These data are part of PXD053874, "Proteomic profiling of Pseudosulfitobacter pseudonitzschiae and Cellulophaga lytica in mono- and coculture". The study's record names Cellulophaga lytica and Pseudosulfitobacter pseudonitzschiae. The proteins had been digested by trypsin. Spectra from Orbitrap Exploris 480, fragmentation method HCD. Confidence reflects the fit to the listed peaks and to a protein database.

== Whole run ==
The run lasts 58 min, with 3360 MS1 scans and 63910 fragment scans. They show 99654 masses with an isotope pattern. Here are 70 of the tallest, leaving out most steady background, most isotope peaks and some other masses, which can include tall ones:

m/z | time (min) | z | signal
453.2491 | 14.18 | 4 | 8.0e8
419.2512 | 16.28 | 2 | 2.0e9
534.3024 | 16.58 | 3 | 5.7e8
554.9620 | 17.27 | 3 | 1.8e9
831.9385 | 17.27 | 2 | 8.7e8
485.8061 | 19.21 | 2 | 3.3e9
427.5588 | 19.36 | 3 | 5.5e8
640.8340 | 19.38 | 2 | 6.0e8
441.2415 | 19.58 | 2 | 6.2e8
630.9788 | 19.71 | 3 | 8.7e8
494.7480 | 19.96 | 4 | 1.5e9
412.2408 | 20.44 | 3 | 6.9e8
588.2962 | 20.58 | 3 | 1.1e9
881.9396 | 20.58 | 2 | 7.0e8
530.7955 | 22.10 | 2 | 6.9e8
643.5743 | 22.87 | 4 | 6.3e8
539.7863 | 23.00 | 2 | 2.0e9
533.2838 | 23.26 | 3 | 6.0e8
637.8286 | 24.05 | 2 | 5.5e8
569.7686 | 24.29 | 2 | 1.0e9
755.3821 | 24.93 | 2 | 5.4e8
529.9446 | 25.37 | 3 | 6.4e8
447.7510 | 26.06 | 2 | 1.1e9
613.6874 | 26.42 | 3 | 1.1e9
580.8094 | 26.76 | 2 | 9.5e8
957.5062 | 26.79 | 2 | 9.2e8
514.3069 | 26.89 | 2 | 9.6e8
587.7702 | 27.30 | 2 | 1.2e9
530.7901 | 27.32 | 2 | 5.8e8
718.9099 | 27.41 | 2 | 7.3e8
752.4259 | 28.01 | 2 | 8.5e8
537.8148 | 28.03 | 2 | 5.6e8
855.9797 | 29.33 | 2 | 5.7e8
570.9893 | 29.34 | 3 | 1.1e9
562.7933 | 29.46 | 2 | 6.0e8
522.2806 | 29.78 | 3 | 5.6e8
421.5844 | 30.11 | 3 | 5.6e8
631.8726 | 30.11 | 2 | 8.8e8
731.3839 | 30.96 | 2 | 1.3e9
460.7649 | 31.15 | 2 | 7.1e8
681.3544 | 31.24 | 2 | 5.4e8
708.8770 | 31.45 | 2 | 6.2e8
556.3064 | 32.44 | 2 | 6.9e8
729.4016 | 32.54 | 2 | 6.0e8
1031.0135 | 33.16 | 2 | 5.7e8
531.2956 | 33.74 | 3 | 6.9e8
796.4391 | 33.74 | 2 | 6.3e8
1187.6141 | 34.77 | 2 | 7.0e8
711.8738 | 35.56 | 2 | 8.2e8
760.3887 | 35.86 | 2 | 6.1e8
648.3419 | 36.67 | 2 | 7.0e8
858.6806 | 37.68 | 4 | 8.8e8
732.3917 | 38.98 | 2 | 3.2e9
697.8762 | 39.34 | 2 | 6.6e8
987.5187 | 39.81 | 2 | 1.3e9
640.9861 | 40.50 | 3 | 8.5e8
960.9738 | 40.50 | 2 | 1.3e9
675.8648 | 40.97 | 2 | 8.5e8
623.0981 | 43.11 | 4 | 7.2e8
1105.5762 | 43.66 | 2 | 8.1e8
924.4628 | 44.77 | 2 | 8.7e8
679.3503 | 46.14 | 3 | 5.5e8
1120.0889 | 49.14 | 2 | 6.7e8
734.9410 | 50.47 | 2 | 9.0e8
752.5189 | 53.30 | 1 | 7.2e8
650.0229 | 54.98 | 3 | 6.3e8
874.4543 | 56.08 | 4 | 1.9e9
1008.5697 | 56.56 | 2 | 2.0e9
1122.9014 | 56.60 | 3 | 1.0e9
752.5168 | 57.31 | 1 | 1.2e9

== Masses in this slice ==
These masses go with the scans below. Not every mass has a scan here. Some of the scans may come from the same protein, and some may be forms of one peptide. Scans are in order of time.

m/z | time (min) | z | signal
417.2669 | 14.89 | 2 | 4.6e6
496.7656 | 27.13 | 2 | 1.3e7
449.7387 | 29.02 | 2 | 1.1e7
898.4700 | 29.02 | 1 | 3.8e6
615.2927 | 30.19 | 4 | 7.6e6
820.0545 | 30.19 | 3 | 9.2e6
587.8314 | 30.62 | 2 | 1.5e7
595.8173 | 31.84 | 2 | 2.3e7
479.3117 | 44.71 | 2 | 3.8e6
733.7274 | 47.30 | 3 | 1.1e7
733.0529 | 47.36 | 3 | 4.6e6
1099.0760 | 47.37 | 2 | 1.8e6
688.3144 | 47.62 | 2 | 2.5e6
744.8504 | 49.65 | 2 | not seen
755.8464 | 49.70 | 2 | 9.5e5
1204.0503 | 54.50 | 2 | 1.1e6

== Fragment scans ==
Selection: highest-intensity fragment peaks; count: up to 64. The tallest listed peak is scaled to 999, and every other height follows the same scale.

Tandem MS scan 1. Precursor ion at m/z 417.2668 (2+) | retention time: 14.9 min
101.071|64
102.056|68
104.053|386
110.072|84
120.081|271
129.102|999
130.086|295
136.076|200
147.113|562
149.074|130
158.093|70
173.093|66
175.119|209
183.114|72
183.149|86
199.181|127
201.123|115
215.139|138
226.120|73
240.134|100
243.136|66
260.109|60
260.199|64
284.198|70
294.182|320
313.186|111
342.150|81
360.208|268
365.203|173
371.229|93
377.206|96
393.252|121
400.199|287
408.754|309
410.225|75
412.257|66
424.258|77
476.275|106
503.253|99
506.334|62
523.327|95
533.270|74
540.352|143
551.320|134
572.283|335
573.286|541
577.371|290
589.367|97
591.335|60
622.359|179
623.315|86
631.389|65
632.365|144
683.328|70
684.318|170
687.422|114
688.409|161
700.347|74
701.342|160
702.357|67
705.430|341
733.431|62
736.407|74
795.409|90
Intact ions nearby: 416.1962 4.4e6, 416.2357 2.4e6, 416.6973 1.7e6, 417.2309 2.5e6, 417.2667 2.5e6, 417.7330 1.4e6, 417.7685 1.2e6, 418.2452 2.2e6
Sequence: KQALVFK
Posterior probability: 0.99
Other candidates: none found
What each peak is: 147.113: y1, 294.182: y2, 393.252: y3, 506.334: y4, 577.371: y5, 705.430: y6, 540.352: b5, 687.422: b6, 129.102: y1-H2O, 130.086: y1-NH3, 688.409: y6-NH3, 240.134: b2-NH3, 424.258: b4-NH3, 523.327: b5-NH3, 408.754: parent-NH3^2, 284.198: internal ALV, 313.186: internal QAL, 412.257: internal QALV, 101.071: imm(Q), 120.081: imm(F)

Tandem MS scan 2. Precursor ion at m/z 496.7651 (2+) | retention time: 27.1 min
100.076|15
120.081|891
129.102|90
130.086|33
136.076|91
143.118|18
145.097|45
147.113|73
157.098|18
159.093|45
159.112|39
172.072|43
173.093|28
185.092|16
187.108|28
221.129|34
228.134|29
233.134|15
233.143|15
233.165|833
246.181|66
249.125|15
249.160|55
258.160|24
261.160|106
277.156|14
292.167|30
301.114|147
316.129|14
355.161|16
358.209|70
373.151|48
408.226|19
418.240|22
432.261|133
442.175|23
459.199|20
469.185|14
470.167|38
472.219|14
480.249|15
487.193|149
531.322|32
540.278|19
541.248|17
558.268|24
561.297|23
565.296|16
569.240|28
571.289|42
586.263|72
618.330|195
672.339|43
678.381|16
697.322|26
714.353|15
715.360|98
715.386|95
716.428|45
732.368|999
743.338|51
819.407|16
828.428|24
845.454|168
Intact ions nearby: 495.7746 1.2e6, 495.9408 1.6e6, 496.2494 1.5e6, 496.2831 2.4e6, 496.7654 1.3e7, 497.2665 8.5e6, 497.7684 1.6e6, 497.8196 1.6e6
Sequence: IFNEVGWK
Posterior probability: 0.65
Other candidates: none found
What each peak is: 147.113: y1, 618.330: y5, 732.368: y6, 261.160: b2, 129.102: y1-H2O, 130.086: y1-NH3, 714.353: y6-H2O, 233.165: a2, 157.098: internal VG, 472.219: internal EVGW, 120.081: imm(F), 159.093: imm(W)

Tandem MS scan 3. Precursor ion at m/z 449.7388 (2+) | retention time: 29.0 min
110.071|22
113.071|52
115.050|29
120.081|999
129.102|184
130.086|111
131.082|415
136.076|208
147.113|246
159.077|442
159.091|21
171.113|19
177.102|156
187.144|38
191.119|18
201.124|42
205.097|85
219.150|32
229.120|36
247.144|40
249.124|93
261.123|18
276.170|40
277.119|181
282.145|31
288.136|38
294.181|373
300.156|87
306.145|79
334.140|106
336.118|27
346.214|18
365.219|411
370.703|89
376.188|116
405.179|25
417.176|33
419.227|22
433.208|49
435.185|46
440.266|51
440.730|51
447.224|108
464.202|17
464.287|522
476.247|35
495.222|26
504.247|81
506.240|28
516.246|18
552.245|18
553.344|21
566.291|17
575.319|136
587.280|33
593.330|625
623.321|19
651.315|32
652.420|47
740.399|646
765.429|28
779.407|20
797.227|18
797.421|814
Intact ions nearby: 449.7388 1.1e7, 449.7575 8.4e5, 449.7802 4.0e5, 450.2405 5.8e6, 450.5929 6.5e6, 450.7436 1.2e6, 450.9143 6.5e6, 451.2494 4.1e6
Sequence: TGFEVAFK
Posterior probability: 0.99
Other candidates: none found
What each peak is: 147.113: y1, 294.181: y2, 365.219: y3, 464.287: y4, 593.330: y5, 740.399: y6, 370.703: y6^2, 797.421: y7, 159.077: b2, 306.145: b3, 435.185: b4, 129.102: y1-H2O, 130.086: y1-NH3, 276.170: y2-H2O, 575.319: y5-H2O, 779.407: y7-H2O, 288.136: b3-H2O, 417.176: b4-H2O, 516.246: b5-H2O, 587.280: b6-H2O, 131.082: a2, 440.730: parent-H2O^2, 171.113: internal VA, 177.102: internal GF-CO, 201.124: internal EV-CO, 205.097: internal GF, 229.120: internal EV, 249.124: internal FE-CO, 277.119: internal FE, 282.145: internal EVA-H2O, 300.156: internal EVA, 334.140: internal GFE, 376.188: internal FEV, 433.208: internal GFEV, 447.224: internal FEVA, 120.081: imm(F)

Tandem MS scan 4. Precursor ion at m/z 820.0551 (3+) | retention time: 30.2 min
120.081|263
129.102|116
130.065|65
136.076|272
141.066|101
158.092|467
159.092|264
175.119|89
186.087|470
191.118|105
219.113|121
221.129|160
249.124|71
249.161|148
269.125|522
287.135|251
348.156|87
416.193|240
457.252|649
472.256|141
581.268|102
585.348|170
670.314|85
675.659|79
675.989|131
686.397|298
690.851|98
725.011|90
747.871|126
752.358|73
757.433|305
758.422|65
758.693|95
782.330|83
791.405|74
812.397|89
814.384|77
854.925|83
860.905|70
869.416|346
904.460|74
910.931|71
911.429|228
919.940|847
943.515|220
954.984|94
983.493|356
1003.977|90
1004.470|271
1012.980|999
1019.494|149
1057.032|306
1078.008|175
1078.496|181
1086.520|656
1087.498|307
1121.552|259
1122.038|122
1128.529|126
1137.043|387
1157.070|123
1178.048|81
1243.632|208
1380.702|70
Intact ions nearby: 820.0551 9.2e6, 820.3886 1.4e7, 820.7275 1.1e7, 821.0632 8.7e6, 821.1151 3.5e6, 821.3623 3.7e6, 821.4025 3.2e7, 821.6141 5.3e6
Sequence: NATFWTNENHWNWATKPNAR
Posterior probability: 0.99
Other candidates: none found
What each peak is: 175.119: y1, 457.252: y4, 585.348: y5, 686.397: y6, 757.433: y7, 943.515: y8, 472.256: y8^2, 1243.632: y10, 1380.702: y11, 690.851: y11^2, 747.871: y12^2, 812.397: y13^2, 869.416: y14^2, 919.940: y15^2, 1012.980: y16^2, 1086.520: y17^2, 1137.043: y18^2, 186.087: b2, 287.135: b3, 860.905: y14-NH3^2, 910.931: y15-H2O^2, 911.429: y15-NH3^2, 1003.977: y16-H2O^2, 1004.470: y16-NH3^2, 1078.008: y17-NH3^2, 1128.529: y18-NH3^2, 269.125: b3-H2O, 416.193: b4-H2O, 158.092: a2, 814.384: parent-NH3^3, 221.129: internal TF-CO, 249.124: internal TF, 120.081: imm(F), 159.092: imm(W)

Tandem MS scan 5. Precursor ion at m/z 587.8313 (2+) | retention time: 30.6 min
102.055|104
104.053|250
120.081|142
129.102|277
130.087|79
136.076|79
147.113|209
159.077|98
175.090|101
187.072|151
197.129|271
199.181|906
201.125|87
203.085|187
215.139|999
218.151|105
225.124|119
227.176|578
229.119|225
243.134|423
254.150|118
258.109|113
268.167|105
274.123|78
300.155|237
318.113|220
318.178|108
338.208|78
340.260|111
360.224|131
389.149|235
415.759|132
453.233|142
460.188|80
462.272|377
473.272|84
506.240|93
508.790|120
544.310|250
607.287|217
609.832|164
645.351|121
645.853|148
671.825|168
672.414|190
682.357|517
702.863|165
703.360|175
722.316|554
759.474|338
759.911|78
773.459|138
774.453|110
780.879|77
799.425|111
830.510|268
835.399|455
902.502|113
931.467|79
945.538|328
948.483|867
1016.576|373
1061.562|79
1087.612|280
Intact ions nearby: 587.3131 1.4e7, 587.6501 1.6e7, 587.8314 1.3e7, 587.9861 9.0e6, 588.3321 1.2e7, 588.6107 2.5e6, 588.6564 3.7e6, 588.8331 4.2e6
Sequence: LILIDTGMGNK
Posterior probability: 0.99
Other candidates: none found
What each peak is: 147.113: y1, 318.178: y3, 506.240: y5, 607.287: y6, 722.316: y7, 835.399: y8, 948.483: y9, 1061.562: y10, 227.176: b2, 340.260: b3, 129.102: y1-H2O, 130.087: y1-NH3, 199.181: a2, 104.053: imm(M)

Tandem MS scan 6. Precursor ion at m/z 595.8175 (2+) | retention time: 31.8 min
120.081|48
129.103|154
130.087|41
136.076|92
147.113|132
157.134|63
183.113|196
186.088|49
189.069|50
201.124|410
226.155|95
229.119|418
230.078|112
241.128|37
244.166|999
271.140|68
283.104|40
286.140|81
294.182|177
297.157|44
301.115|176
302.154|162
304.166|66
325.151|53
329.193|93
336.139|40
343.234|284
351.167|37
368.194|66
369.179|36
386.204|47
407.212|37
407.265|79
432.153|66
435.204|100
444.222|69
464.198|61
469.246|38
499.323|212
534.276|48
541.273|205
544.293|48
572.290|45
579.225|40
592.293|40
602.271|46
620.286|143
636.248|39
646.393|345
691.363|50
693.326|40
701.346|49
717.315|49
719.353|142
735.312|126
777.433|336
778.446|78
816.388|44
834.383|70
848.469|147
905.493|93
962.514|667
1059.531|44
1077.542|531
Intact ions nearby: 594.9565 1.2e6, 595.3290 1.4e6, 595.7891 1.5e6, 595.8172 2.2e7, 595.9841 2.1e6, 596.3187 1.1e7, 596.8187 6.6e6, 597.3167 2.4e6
Sequence: LDGGAMFGVVPK
Posterior probability: 0.99
Other candidates: none found
What each peak is: 147.113: y1, 244.166: y2, 343.234: y3, 499.323: y5, 646.393: y6, 777.433: y7, 848.469: y8, 905.493: y9, 962.514: y10, 1077.542: y11, 229.119: b2, 286.140: b3, 129.103: y1-H2O, 130.087: y1-NH3, 226.155: y2-H2O, 1059.531: y11-H2O, 325.151: b4-H2O, 201.124: a2, 186.088: internal GGA, 230.078: internal DGG, 301.115: internal DGGA, 304.166: internal FGV, 336.139: internal MFG, 435.204: internal MFGV, 120.081: imm(F)

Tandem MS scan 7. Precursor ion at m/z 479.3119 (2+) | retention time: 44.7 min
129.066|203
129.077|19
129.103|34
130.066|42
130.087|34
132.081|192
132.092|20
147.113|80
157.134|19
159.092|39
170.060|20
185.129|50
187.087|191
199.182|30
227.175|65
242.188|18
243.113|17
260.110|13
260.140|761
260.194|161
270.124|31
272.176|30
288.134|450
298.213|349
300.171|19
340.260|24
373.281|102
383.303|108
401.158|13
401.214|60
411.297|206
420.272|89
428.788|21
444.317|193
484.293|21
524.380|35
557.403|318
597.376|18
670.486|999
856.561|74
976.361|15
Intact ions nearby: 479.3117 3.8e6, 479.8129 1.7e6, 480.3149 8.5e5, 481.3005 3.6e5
Sequence: TWLIAILK
Posterior probability: 0.99
Other candidates: none found
What each peak is: 147.113: y1, 260.194: y2, 373.281: y3, 444.317: y4, 557.403: y5, 670.486: y6, 856.561: y7, 428.788: y7^2, 288.134: b2, 401.214: b3, 129.103: y1-H2O, 130.087: y1-NH3, 242.188: y2-H2O, 420.272: y7-NH3^2, 270.124: b2-H2O, 260.140: a2, 157.134: internal IA-CO, 185.129: internal IA, 199.182: internal LI-CO, 227.175: internal LI, 272.176: internal WL-CO, 298.213: internal LIA, 300.171: internal WL, 411.297: internal LIAI, 484.293: internal WLIA, 159.092: imm(W)

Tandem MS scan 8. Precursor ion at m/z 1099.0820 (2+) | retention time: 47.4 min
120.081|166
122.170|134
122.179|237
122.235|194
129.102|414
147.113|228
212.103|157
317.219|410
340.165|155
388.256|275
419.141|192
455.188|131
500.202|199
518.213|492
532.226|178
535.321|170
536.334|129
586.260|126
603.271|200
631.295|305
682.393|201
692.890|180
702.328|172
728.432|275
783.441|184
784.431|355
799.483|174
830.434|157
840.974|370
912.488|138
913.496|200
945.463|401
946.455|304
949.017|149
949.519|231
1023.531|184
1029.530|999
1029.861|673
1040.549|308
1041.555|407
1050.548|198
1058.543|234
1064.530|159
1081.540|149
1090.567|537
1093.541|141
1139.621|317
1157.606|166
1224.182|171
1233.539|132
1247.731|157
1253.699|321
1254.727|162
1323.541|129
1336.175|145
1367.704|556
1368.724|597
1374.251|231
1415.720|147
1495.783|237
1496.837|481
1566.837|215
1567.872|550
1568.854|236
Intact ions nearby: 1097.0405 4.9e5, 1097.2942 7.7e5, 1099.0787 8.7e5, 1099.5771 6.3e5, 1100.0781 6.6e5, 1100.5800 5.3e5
Sequence: VSDSEIAKDLVQETFFAGLK
Posterior probability: 0.90
Other candidates: none found
What each peak is: 147.113: y1, 317.219: y3, 388.256: y4, 535.321: y5, 682.393: y6, 783.441: y7, 912.488: y8, 1040.549: y9, 1139.621: y10, 1367.704: y12, 1566.837: y14, 518.213: b5, 631.295: b6, 702.328: b7, 830.434: b8, 945.463: b9, 1058.543: b10, 1157.606: b11, 129.102: y1-H2O, 1023.531: y9-NH3, 500.202: b5-H2O, 1090.567: parent-NH3^2, 419.141: internal SDSE, 120.081: imm(F)

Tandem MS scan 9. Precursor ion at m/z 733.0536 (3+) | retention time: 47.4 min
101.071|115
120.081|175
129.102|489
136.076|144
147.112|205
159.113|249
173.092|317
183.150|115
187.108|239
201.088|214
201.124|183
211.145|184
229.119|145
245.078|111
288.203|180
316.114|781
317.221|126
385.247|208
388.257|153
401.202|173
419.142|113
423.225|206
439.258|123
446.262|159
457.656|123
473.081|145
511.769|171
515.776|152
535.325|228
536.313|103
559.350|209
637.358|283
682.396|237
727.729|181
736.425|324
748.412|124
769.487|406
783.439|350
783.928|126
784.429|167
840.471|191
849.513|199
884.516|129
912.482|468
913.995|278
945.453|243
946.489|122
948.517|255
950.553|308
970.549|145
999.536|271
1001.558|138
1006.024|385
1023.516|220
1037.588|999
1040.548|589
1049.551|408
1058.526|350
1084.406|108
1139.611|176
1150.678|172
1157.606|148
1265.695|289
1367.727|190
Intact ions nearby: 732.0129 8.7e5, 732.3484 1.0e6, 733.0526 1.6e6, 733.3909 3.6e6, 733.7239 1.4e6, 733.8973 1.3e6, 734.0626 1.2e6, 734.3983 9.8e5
Same neutral mass as scan 8, at another charge and at about the same time. Shared peaks include scan 8's y4, y5, y6, y7, y8, y9, y10 and y12.
Sequence: VSDSEIAKDLVQETFFAGLK
Posterior probability: 0.99
Other candidates: none found
What each peak is: 147.112: y1, 317.221: y3, 159.113: y3^2, 388.257: y4, 535.325: y5, 682.396: y6, 783.439: y7, 912.482: y8, 1040.548: y9, 1139.611: y10, 1367.727: y12, 748.412: y13^2, 783.928: y14^2, 840.471: y15^2, 948.517: y17^2, 1006.024: y18^2, 1049.551: y19^2, 187.108: b2, 945.453: b9, 1058.526: b10, 1157.606: b11, 129.102: y1-H2O, 1023.516: y9-NH3, 511.769: y9-H2O^2, 401.202: internal SEIA, 419.142: internal SDSE, 101.071: imm(Q), 120.081: imm(F), 784.429: y14^2 M+1

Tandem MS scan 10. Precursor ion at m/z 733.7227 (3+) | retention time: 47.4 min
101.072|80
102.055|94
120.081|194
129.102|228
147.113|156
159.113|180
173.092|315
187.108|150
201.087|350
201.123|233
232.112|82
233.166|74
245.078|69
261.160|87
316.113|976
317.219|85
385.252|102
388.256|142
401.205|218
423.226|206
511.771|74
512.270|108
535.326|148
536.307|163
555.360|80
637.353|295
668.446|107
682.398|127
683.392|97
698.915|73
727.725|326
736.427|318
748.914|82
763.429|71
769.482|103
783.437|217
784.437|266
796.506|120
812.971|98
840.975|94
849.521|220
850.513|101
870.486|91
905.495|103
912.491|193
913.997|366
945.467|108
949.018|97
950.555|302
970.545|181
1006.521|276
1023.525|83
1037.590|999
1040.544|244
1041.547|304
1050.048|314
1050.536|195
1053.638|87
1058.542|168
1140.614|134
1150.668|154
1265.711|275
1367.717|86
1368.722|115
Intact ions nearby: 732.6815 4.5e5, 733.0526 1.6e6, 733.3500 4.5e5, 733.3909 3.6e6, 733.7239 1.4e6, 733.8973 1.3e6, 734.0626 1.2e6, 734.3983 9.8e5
Sequence: VSDSEIAKDLVQETFFAGLK at M+2
Posterior probability: 0.65
Other candidates: VSDSEIAKDLVQ[+0.9840]ETFFAGLK at M+1 (0.30)
The extra dalton could be deamidation or an isotope peak.
What each peak is (best match): 147.113: y1, 317.219: y3, 159.113: y3^2, 388.256: y4, 535.326: y5, 682.398: y6, 783.437: y7, 912.491: y8, 1040.544: y9, 1367.717: y12, 187.108: b2, 945.467: b9, 1058.542: b10, 129.102: y1-H2O, 1023.525: y9-NH3, 511.771: y9-H2O^2, 512.270: y9-NH3^2, 401.205: internal SEIA, 101.072: imm(Q), 102.055: imm(E), 120.081: imm(F), 784.437: y7 M+1, 1041.547: y9 M+1, 1368.722: y12 M+1

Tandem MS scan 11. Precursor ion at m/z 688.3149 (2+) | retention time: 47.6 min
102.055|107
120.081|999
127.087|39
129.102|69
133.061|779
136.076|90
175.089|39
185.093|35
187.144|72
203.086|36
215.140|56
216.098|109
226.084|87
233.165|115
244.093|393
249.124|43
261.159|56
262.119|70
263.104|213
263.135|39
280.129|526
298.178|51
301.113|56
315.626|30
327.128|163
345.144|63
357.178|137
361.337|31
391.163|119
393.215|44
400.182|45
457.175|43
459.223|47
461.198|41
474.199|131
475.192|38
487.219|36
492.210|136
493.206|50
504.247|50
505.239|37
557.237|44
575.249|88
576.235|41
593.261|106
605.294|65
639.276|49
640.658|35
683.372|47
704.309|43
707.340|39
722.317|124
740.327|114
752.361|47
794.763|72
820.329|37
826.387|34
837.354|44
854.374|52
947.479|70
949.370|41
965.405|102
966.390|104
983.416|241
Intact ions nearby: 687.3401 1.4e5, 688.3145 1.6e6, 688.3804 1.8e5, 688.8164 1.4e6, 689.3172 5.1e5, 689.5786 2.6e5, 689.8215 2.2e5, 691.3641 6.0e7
Sequence: NETFTFNELFN
Posterior probability: 0.99
Other candidates: none found
What each peak is: 133.061: y1, 280.129: y2, 393.215: y3, 244.093: b2, 345.144: b3, 492.210: b4, 593.261: b5, 740.327: b6, 854.374: b7, 983.416: b8, 262.119: y2-H2O, 263.104: y2-NH3, 504.247: y4-H2O, 505.239: y4-NH3, 226.084: b2-H2O, 327.128: b3-H2O, 474.199: b4-H2O, 575.249: b5-H2O, 576.235: b5-NH3, 722.317: b6-H2O, 837.354: b7-NH3, 965.405: b8-H2O, 966.390: b8-NH3, 216.098: a2, 233.165: internal LF-CO, 249.124: internal TF, 261.159: internal LF, 357.178: internal NEL, 391.163: internal FNE, 102.055: imm(E), 120.081: imm(F)

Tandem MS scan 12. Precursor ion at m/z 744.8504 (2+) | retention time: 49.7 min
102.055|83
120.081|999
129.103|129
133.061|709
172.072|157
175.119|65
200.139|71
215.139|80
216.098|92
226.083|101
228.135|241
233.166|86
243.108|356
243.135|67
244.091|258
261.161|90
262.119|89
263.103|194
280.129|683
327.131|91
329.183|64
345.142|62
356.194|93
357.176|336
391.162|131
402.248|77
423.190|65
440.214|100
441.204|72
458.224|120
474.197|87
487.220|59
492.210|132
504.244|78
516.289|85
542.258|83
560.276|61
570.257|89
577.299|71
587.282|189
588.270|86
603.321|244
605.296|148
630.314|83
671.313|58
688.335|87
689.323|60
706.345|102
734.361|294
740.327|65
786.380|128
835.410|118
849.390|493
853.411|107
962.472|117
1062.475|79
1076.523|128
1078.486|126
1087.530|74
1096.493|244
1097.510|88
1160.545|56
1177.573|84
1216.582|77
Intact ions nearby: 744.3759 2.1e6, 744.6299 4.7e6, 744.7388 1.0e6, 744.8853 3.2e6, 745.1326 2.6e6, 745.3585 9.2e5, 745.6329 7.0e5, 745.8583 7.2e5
Against scan 11, the neutral mass is about 113.07 Da heavier. The peaks in common include scan 11's y1 and y2. Moved by the same mass: that scan's b3 to 458.224 (b4 here), b5 to 706.345 (b6 here), b6 to 853.411 (b7 here), b8 to 1096.493 (b9 here).
Sequence: LNETFTFNELFN
Posterior probability: 0.90
Other candidates: none found
What each peak is: 133.061: y1, 280.129: y2, 228.135: b2, 357.176: b3, 458.224: b4, 605.296: b5, 706.345: b6, 853.411: b7, 1096.493: b9, 262.119: y2-H2O, 263.103: y2-NH3, 504.244: y4-H2O, 440.214: b4-H2O, 441.204: b4-NH3, 587.282: b5-H2O, 588.270: b5-NH3, 688.335: b6-H2O, 689.323: b6-NH3, 1078.486: b9-H2O, 200.139: a2, 329.183: a3, 577.299: a5, 215.139: internal EL-CO, 216.098: internal NE-CO, 226.083: internal NE-H2O, 233.166: internal LF-CO, 243.135: internal EL, 244.091: internal NE, 261.161: internal LF, 327.131: internal NET-H2O, 345.142: internal NET, 391.162: internal FNE, 492.210: internal NETF, 102.055: imm(E), 120.081: imm(F)

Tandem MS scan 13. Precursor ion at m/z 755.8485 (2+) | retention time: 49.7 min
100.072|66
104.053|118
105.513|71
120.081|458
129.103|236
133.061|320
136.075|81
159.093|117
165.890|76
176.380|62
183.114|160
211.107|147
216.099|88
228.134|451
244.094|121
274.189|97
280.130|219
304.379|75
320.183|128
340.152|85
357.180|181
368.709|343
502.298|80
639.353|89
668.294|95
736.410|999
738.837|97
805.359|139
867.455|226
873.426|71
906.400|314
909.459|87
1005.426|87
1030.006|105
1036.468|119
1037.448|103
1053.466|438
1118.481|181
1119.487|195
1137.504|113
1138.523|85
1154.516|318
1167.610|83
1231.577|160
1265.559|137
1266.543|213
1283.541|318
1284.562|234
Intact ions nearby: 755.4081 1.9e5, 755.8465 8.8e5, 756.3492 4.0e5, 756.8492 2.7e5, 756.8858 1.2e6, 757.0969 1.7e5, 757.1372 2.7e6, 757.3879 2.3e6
Against scan 12, the neutral mass is about 22.00 Da heavier. Shared peaks include scan 12's b2, b3, y1 and y2. Moved by the same mass: scan 12's b9 to 1118.481.
Sequence: LNETFTFNELFN, carrying a sodium ion in place of a proton (+21.982 Da) at an undetermined site
Posterior probability: 0.90
Other candidates: none found
What each peak is: 133.061: y1, 280.130: y2, 805.359: y6, 906.400: y7, 1053.466: y8, 1154.516: y9, 1283.541: y10, 228.134: b2, 357.180: b3, 1118.481: b9, 1231.577: b10, 1137.504: y9-NH3, 1265.559: y10-H2O, 1266.543: y10-NH3, 211.107: b2-NH3, 340.152: b3-NH3, 216.099: internal NE-CO, 244.094: internal NE, 120.081: imm(F), 1119.487: b9 M+1

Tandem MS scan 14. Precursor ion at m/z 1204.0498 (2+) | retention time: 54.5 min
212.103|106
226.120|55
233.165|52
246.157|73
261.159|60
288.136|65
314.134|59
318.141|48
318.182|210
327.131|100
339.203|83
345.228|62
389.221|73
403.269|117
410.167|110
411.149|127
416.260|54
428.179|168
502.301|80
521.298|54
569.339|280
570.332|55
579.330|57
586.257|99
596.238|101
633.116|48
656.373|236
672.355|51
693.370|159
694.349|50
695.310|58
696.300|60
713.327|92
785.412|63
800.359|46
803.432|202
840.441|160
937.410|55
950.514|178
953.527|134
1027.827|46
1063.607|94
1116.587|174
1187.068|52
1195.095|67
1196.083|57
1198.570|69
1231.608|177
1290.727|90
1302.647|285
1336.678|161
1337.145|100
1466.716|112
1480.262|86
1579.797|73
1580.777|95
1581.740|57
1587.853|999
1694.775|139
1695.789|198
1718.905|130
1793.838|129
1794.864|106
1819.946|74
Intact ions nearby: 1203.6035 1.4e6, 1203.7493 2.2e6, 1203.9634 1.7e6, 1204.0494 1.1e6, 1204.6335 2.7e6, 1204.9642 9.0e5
Sequence: NPDTWVDNYADYLFNYAVAR
Posterior probability: 0.90
Other candidates: none found
What each peak is: 246.157: y2, 345.228: y3, 416.260: y4, 579.330: y5, 693.370: y6, 840.441: y7, 953.527: y8, 1116.587: y9, 1231.608: y10, 1302.647: y11, 1694.775: y14, 1793.838: y15, 212.103: b2, 327.131: b3, 428.179: b4, 713.327: b6, 410.167: b4-H2O, 411.149: b4-NH3, 596.238: b5-H2O, 695.310: b6-H2O, 696.300: b6-NH3, 314.134: internal PDT, 1695.789: y14 M+1

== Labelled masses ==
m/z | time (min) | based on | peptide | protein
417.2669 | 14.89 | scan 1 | KQALVFK | RNA polymerase, sigma-24 subunit, ECF subfamily (F0RED3)
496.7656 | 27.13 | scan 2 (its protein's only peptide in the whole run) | IFNEVGWK (uncertain) | Fe(3+) ABC transporter substrate-binding protein (A0A9Q2RUP7), if the peptide is right (rests on one peptide)
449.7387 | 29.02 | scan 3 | TGFEVAFK | Beta-lactamase domain protein (F0RH89)
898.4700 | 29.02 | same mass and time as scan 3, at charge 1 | TGFEVAFK | Beta-lactamase domain protein (F0RH89)
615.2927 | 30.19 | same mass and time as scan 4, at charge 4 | NATFWTNENHWNWATKPNAR | Beta-lactamase domain protein (F0RH89)
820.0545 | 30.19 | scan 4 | NATFWTNENHWNWATKPNAR | Beta-lactamase domain protein (F0RH89)
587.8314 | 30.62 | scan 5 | LILIDTGMGNK | Beta-lactamase domain protein (F0RH89)
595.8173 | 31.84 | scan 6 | LDGGAMFGVVPK | Beta-lactamase domain protein (F0RH89)
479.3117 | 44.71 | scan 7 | TWLIAILK | RNA polymerase, sigma-24 subunit, ECF subfamily (F0RED3)
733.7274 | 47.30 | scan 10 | VSDSEIAKDLVQETFFAGLK at M+2 (uncertain) | RNA polymerase, sigma-24 subunit, ECF subfamily (F0RED3)
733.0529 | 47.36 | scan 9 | VSDSEIAKDLVQETFFAGLK | RNA polymerase, sigma-24 subunit, ECF subfamily (F0RED3)
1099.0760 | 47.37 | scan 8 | VSDSEIAKDLVQETFFAGLK | RNA polymerase, sigma-24 subunit, ECF subfamily (F0RED3)
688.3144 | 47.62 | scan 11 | NETFTFNELFN | Beta-lactamase domain protein (F0RH89)
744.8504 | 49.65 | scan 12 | LNETFTFNELFN | Beta-lactamase domain protein (F0RH89)
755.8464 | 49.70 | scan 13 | LNETFTFNELFN and a sodium ion in place of a proton (+21.982 Da), position not fixed by the fragments | Beta-lactamase domain protein (F0RH89)
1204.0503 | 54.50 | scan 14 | NPDTWVDNYADYLFNYAVAR | RNA polymerase, sigma-24 subunit, ECF subfamily (F0RED3)

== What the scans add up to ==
- Scans 1, 7, 8, 9, 10 and 14: 4 peptides of RNA polymerase, sigma-24 subunit, ECF subfamily (Celly_2087, F0RED3). These scans cover residues 12-51, 64-71 and 140-146 of its 189 residues.
- Scans 3, 4, 5, 6, 11, 12 and 13: 6 peptides of Beta-lactamase domain protein (Celly_1302, F0RH89). These scans cover residues 13-24, 54-64, 119-146 and 275-286 of its 286 residues.